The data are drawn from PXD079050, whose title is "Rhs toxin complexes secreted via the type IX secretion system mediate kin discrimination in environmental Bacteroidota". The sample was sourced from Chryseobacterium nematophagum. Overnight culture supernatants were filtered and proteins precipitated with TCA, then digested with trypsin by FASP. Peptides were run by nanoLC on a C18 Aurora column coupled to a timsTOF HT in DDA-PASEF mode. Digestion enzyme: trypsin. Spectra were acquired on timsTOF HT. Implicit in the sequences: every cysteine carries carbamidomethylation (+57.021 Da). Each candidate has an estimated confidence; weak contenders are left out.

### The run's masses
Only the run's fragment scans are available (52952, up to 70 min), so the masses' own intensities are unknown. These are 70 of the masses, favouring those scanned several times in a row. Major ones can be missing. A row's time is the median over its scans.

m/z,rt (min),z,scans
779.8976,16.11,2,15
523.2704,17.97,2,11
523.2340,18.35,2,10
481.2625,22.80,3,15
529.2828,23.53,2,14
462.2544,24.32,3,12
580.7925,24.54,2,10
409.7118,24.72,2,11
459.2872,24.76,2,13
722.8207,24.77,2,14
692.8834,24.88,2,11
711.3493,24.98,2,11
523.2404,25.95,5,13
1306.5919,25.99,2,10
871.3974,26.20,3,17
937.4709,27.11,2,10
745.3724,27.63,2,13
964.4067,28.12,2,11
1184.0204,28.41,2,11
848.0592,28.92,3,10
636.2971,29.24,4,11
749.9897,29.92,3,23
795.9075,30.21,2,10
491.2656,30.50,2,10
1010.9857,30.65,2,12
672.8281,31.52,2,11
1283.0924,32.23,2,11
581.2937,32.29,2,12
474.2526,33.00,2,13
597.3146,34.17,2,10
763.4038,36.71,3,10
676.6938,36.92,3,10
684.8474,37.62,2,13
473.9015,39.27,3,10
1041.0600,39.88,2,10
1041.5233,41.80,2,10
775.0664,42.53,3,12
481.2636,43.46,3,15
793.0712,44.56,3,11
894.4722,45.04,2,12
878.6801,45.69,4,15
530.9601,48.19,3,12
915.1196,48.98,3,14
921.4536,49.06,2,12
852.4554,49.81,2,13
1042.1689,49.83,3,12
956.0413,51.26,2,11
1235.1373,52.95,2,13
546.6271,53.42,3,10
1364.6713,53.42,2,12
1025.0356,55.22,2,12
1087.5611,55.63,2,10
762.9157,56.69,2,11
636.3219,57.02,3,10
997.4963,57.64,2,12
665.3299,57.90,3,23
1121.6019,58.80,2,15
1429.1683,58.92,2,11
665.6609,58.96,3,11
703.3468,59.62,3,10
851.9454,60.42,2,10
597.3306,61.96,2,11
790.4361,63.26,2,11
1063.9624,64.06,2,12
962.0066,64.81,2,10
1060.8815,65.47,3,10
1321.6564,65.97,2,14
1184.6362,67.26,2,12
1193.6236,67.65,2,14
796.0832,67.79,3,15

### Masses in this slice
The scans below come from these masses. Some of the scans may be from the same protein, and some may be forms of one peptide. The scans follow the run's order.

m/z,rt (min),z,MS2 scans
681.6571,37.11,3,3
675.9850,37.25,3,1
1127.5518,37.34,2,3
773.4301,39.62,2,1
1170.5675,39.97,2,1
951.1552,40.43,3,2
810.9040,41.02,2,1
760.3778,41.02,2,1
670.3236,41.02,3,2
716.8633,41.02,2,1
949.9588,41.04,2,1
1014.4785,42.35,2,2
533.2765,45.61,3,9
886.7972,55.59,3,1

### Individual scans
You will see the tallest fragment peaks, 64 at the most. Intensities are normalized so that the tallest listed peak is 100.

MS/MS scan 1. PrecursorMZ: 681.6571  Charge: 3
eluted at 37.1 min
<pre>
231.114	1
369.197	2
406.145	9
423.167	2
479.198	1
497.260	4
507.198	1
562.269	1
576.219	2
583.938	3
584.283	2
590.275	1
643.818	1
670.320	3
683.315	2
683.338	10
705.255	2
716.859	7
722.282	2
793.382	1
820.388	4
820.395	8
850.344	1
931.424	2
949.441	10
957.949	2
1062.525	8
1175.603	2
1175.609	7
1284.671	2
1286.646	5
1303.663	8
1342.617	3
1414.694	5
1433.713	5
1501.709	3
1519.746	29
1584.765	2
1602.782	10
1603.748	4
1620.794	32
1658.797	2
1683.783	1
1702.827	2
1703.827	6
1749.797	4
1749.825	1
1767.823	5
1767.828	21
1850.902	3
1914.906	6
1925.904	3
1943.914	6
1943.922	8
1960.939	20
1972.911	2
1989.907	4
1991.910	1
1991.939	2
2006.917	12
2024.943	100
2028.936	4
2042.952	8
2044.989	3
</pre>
Fragment annotation: y3 +GHR (369.20); y4 +Q (497.26); y5 +W (683.34); y6 +H (820.40); y7 +E (949.44); y8 +L (1062.53); y9 +L (1175.61); y10 +Q (1303.66); y11^2 +E (716.86); y12 +S (1519.75); y13 +T (1620.79); y14 +M[+15.9949] (1767.82); y15 +F (1914.91); y15^2 (957.95); b3 +QFM[+15.9949] (423.17); y7-H2O (931.42); y10-NH3 (1286.65); y10-NH3^2 (643.82); y11-H2O (1414.69); y13-H2O (1602.78); y13-NH3 (1603.75); y14-CH4SO (1703.83); y14-H2O (1749.83); y15-CH4SO (1850.90); b3-NH3 (406.15); b4-NH3 (507.20); b6-H2O (722.28); b7-H2O (850.34); b11-H2O (1342.62); precursor (2042.95)
Best match: QFM[+15.9949]TSEQLLEHWQGHR
Estimated confidence: 99%
Source protein: Damage-inducible protein DinB (D1632_06835, A0A3M7LCU8)

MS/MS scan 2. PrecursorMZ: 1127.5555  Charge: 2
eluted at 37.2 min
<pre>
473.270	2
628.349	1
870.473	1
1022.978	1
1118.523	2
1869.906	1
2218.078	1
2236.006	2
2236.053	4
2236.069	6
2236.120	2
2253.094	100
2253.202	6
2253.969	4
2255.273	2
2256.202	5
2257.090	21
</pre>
Fragment annotation: y4 (473.27); y16 (1869.91); b8 (870.47); precursor-H2O^2 (1118.52)
Best match: GIVDKN[+0.9840]IEAYNEESFAPQTK
Estimated confidence: 20%
Also possible: GIVDKNIEAYN[+0.9840]EESFAPQTK (prob. 15%); GIVDKNIEAYNEESFAPQTK at M+1 (prob. 10%); something unlisted (prob. 55%)
Source protein: Damage-inducible protein DinB (D1632_06835, A0A3M7LCU8), if the peptide is right

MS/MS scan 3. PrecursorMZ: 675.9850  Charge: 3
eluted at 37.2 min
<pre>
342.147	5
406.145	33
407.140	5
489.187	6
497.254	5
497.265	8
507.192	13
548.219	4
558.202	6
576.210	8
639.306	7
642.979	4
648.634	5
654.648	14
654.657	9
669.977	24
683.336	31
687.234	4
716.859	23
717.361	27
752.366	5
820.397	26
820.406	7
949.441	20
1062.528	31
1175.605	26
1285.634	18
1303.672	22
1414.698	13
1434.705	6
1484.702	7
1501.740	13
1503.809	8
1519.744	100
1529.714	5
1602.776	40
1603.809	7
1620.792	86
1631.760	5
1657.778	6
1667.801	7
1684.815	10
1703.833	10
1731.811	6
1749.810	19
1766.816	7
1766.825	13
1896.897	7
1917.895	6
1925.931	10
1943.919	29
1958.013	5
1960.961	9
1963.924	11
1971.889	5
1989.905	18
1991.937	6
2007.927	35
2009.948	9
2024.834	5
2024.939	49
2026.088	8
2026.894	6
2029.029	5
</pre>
Relative to scan 1, the neutral mass is about 17.02 Da lighter. Recurring here: scan 1's y6, y7, y8, y9, y10, y11^2, y12 and y13. Shifted by that mass: that scan's b3 to 406.15.
Fragment annotation: y4 (497.25); y5 +W (683.34); y6 +H (820.40); y7 +E (949.44); y8 +L (1062.53); y9 +L (1175.61); y10 +Q (1303.67); y11^2 +E (716.86); y12 +S (1519.74); y13 +T (1620.79); b3 +[-17.0265]-QFM[+15.9949] (406.15); b4 +T (507.19); y11-H2O (1414.70); y12-H2O (1501.74); y13-H2O (1602.78); y14-CH4SO (1703.83); y14-H2O (1749.81); y15-H2O (1896.90); b3-CH4SO (342.15); b5-H2O (576.21); precursor-CH4SO^3 (654.65); precursor-H2O^3 (669.98); y11^2 iso1 (717.36)
Best match: [-17.0265]-QFM[+15.9949]TSEQLLEHWQGHR
Estimated confidence: 99%
Source protein: Damage-inducible protein DinB (D1632_06835, A0A3M7LCU8)

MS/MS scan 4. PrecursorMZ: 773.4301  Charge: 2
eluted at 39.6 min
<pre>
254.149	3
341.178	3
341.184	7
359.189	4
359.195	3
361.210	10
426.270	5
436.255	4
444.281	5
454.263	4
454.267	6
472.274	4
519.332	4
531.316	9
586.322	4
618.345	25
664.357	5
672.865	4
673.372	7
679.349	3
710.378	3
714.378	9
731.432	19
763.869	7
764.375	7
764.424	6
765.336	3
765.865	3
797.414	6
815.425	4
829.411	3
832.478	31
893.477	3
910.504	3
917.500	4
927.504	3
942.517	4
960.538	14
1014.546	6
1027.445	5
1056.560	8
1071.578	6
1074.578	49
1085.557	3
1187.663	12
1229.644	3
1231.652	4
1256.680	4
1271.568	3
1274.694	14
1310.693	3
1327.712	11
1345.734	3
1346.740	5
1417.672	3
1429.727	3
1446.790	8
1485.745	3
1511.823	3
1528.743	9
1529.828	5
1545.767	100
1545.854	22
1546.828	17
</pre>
Fragment annotation: y3 +DVK (361.21); y5 +GI (531.32); y6 +S (618.35); y7 +I (731.43); y8 +T (832.48); y9 +Q (960.54); y10 +N (1074.58); y11 +I (1187.66); y12 +S (1274.69); y13 +A (1345.73); y13^2 (673.37); y14 +T (1446.79); b4 (359.20); b5 +I (472.27); b6 +N (586.32); b7 +Q (714.38); b8 +T (815.43); y9-H2O (942.52); y10-H2O (1056.56); y12-H2O (1256.68); y13-H2O (1327.71); y13-H2O^2 (664.36); b3-H2O (254.15); b4-H2O (341.18); b5-H2O (454.27); b8-H2O (797.41); b9-H2O (910.50); a5 (444.28); precursor-H2O^2 (764.42); precursor (1545.85); y13 iso1 (1346.74)
Best match: VTASINQTISGIDVK
Estimated confidence: 99%
Source protein: DUF4402 domain-containing protein (D1632_18090, A0A3M7L9S3)

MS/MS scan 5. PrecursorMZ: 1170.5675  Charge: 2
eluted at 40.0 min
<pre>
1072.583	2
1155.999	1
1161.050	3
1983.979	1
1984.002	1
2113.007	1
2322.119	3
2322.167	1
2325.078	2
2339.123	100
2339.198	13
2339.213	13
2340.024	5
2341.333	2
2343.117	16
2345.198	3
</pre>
Fragment annotation: y9 (1072.58); y17 (1983.98); y18 +E (2113.01)
Best match: NIEAYNEESFAPQ[+0.9840]TKEDILK
Estimated confidence: 45%
Also possible: something unlisted (prob. 55%)
Source protein: Damage-inducible protein DinB (D1632_06835, A0A3M7LCU8), if the peptide is right

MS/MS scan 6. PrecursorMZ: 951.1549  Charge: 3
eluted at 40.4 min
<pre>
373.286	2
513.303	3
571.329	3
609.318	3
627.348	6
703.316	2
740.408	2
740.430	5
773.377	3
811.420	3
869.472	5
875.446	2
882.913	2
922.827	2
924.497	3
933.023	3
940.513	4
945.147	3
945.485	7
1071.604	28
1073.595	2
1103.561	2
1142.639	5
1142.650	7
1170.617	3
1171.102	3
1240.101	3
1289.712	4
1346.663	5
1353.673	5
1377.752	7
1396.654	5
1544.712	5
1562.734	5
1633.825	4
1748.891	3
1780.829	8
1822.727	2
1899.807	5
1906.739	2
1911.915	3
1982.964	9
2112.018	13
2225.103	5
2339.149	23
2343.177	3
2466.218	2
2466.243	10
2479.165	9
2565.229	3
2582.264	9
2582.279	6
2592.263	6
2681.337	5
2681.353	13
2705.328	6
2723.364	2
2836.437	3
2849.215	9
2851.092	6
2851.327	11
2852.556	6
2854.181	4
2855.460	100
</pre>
Fragment annotation: y3 +ILK (373.29); y9 (1071.60); y10 +A (1142.64); y11 +F (1289.71); y15 (1748.89); y16 +Y (1911.92); y17 +A (1982.96); y18 +E (2112.02); y19 +I (2225.10); y20 +N (2339.15); y22 +DK (2582.26); y23 +V (2681.34); b5 (513.30); b6 +N (627.35); b7 +I (740.43); b8 +E (869.47); b9 +A (940.51); b10 +Y (1103.56); b11^2 +N (609.32); b12 +E (1346.66); b14 +ES (1562.73); b16 +FA (1780.83); b22 (2479.17); b22^2 (1240.10); b23 +I (2592.26); b24 +L (2705.33); y22-NH3 (2565.23); b14-H2O (1544.71); precursor-H2O^3 (945.15); precursor-NH3^3 (945.49)
Best match: GIVDKNIEAYNEESFAPQTKEDILK
Estimated confidence: 99%
Source protein: Damage-inducible protein DinB (D1632_06835, A0A3M7LCU8)

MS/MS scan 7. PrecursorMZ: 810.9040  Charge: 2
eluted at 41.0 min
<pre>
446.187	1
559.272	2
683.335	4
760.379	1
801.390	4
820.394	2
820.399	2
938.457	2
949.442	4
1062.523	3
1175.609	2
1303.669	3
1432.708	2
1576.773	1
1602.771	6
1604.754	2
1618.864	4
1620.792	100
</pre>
Compared with scan 1, the neutral mass is about 422.16 Da lighter. The peaks in common include that scan's y5, y6, y7, y8, y9 and y10.
Fragment annotation: y5 (683.34); y6 +H (820.39); y7 +E (949.44); y8 +L (1062.52); y9 +L (1175.61); y10 +Q (1303.67); y11 +E (1432.71); y12^2 +S (760.38); b4 (446.19); b5 +L (559.27); b7 +LE (801.39); b8 +H (938.46); precursor (1620.79)
Best match: TSEQLLEHWQGHR
Estimated confidence: 99%
Source protein: Damage-inducible protein DinB (D1632_06835, A0A3M7LCU8)

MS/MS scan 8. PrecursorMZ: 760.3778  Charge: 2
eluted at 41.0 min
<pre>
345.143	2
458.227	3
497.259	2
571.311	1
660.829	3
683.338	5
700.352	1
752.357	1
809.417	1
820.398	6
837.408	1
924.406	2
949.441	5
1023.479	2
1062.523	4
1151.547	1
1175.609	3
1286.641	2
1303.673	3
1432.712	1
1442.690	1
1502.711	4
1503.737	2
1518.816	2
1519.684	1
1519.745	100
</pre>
Relative to scan 7, this peptide measures about 101.05 Da lighter. The peaks in common include that scan's y5, y6, y7, y8, y9, y10 and y11. Shifted by that mass: that scan's b4 to 345.14 (b3 here), b5 to 458.23 (b4 here), b7 to 700.35 (b6 here), b8 to 837.41 (b7 here).
Fragment annotation: y4 (497.26); y5 +W (683.34); y6 +H (820.40); y7 +E (949.44); y8 +L (1062.52); y9 +L (1175.61); y10 +Q (1303.67); y11 +E (1432.71); b3 +SEQ (345.14); b4 +L (458.23); b5 +L (571.31); b6 +E (700.35); b7 +H (837.41); b9 +WQ (1151.55); y10-NH3 (1286.64); a7 (809.42); precursor (1519.75)
Best match: SEQLLEHWQGHR
Estimated confidence: 99%
Source protein: Damage-inducible protein DinB (D1632_06835, A0A3M7LCU8)

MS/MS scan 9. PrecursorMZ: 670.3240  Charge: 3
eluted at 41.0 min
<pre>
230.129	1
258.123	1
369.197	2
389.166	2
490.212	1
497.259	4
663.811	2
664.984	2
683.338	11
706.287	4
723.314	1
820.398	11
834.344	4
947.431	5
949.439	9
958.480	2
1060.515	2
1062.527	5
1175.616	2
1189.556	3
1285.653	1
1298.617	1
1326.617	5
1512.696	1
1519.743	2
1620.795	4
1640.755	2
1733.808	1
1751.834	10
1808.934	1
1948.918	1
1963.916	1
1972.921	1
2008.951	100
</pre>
Fragment annotation: no ion series assigned
Best match: no reliable match

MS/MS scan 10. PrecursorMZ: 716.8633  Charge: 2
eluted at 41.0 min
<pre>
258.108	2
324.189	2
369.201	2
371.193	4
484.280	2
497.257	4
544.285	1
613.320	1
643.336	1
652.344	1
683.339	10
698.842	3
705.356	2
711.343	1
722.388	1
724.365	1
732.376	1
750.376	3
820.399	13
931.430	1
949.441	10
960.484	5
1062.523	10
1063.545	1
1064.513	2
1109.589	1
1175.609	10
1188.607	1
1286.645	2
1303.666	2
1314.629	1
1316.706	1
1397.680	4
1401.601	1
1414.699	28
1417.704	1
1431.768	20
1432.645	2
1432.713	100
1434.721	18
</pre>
Compared with scan 8, this peptide measures about 87.03 Da lighter. The peaks in common include that scan's y4, y5, y6, y7, y8, y9 and y10. Moved by the same mass: scan 8's b3 to 258.11 (b2 here), b4 to 371.19 (b3 here), b5 to 484.28 (b4 here), b6 to 613.32 (b5 here), b7 to 750.38 (b6 here).
Fragment annotation: y3 +GHR (369.20); y4 +Q (497.26); y5 +W (683.34); y6 +H (820.40); y7 +E (949.44); y8 +L (1062.52); y9 +L (1175.61); y10 +Q (1303.67); y10^2 (652.34); b2 +EQ (258.11); b3 +L (371.19); b4 +L (484.28); b5 +E (613.32); b6 +H (750.38); b8 +WQ (1064.51); y7-H2O (931.43); y10-NH3 (1286.65); y10-H2O^2 (643.34); b6-H2O (732.38); a6 (722.39); precursor (1432.71)
Best match: EQLLEHWQGHR
Estimated confidence: 99%
Source protein: Damage-inducible protein DinB (D1632_06835, A0A3M7LCU8)

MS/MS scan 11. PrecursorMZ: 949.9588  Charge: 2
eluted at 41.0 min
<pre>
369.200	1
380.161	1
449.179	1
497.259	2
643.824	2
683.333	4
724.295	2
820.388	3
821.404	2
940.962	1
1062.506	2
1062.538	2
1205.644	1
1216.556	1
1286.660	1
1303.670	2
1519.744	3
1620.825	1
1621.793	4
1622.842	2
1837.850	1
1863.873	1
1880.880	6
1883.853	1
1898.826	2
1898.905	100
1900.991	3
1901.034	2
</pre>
Relative to scan 7, the neutral mass is about 278.11 Da heavier. The peaks in common include that scan's y5, y6, y8 and y10. Shifted by that mass: that scan's b4 to 724.30 (b6 here), b8 to 1216.56 (b10 here).
Fragment annotation: y3 +GHR (369.20); y4 +Q (497.26); y5 +W (683.33); y6 +H (820.39); y8 +LE (1062.54); y10 +QL (1303.67); y12 +SE (1519.74); b3 +FMT (380.16); b6 +SEQ (724.30); b10 (1216.56); y10-NH3 (1286.66); y10-NH3^2 (643.82); b4-H2O (449.18); precursor-H2O^2 (940.96); precursor (1898.91)
Best match: FMTSEQLLEHWQGHR
Estimated confidence: 99%
Source protein: Damage-inducible protein DinB (D1632_06835, A0A3M7LCU8)

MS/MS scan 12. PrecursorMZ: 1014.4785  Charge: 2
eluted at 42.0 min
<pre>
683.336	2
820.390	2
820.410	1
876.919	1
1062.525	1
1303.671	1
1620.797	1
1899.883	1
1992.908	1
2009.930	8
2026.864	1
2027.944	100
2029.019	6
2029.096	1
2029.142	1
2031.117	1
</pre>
Fragment annotation: y5 (683.34); y6 +H (820.39); y8 +LE (1062.53); y10 +QL (1303.67); y13 +TSE (1620.80)
Best match: QFMTSEQLLEHWQGHR at M+1
Estimated confidence: 30%
Also possible: Q[+0.9840]FMTSEQLLEHWQGHR (prob. 20%); QFMTSEQ[+0.9840]LLEHWQGHR (prob. 10%); something unlisted (prob. 40%)
Source protein: Damage-inducible protein DinB (D1632_06835, A0A3M7LCU8), if the peptide is right

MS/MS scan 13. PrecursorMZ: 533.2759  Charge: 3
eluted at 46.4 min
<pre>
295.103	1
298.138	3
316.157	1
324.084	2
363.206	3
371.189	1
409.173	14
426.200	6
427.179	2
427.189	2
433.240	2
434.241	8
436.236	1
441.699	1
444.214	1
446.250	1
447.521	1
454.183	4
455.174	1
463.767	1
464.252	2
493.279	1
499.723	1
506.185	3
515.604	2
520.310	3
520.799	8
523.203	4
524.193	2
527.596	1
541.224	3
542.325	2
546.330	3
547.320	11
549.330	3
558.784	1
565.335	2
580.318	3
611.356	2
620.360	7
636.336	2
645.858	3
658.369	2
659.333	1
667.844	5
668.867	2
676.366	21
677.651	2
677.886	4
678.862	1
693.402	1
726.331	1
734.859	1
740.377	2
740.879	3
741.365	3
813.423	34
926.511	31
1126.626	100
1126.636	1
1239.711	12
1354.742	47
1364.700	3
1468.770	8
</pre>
Fragment annotation: no ion series assigned
Best match: no peptide assigned

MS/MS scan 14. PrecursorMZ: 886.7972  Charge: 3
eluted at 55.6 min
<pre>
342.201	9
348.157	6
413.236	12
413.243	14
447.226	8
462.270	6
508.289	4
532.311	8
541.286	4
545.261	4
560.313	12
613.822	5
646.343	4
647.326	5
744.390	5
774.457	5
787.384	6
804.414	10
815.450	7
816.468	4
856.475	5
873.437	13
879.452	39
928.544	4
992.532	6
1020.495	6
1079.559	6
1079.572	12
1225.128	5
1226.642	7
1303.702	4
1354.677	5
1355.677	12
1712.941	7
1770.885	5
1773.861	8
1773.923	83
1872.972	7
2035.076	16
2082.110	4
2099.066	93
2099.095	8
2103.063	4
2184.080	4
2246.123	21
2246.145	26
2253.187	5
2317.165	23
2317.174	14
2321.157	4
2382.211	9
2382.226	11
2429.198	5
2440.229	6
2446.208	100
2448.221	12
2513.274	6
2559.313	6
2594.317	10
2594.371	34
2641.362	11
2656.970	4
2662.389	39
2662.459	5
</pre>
Fragment annotation: y4 (462.27); y8 (879.45); y9 +I (992.53); y10 +S (1079.57); y11 +F (1226.64); y11^2 (613.82); y12 +E (1355.68); y16 (1872.97); y18 +PE (2099.07); y19 +F (2246.12); y20 +A (2317.17); y21 +E (2446.21); y22 +I (2559.31); b3 +VIE (342.20); b4 +A (413.24); b5 +F (560.31); b11 (1303.70); y8-CH4SO (815.45); y18-CH4SO (2035.08); y20-CH4SO (2253.19); y21-CH4SO (2382.21); y21-NH3 (2429.20); a5 (532.31); EAF internal (348.16); PEKELF internal (744.39)
Best match: VIEAFPEKELFEFSIGGM[+15.9949]RPFAK
Estimated confidence: 99%
Source protein: Damage-inducible protein DinB (D1632_06835, A0A3M7LCU8)

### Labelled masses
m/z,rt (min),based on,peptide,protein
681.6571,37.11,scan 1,QFM[+15.9949]TSEQLLEHWQGHR,Damage-inducible protein DinB (A0A3M7LCU8)
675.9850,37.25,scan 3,[-17.0265]-QFM[+15.9949]TSEQLLEHWQGHR,Damage-inducible protein DinB (A0A3M7LCU8)
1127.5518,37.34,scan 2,GIVDKN[+0.9840]IEAYNEESFAPQTK (only a guess),"Damage-inducible protein DinB (A0A3M7LCU8), if the peptide is right"
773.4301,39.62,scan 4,VTASINQTISGIDVK,DUF4402 domain-containing protein (A0A3M7L9S3)
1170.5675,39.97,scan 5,NIEAYNEESFAPQ[+0.9840]TKEDILK (only a guess),"Damage-inducible protein DinB (A0A3M7LCU8), if the peptide is right"
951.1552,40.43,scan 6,GIVDKNIEAYNEESFAPQTKEDILK,Damage-inducible protein DinB (A0A3M7LCU8)
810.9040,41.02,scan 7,TSEQLLEHWQGHR,Damage-inducible protein DinB (A0A3M7LCU8)
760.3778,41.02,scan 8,SEQLLEHWQGHR,Damage-inducible protein DinB (A0A3M7LCU8)
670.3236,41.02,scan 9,unknown,-
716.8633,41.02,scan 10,EQLLEHWQGHR,Damage-inducible protein DinB (A0A3M7LCU8)
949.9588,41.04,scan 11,FMTSEQLLEHWQGHR,Damage-inducible protein DinB (A0A3M7LCU8)
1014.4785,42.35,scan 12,QFMTSEQLLEHWQGHR at M+1 (only a guess),"Damage-inducible protein DinB (A0A3M7LCU8), if the peptide is right"
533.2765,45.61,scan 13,unknown,-
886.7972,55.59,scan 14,VIEAFPEKELFEFSIGGM[+15.9949]RPFAK,Damage-inducible protein DinB (A0A3M7LCU8)

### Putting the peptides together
- Scans 1, 3, 6, 7, 8, 10, 11 and 14: 7 peptides of Damage-inducible protein DinB (D1632_06835, A0A3M7LCU8). These scans cover residues 10-25, 31-53 and 68-92 of its 163 residues. Scans 2, 5 and 12 may belong here too.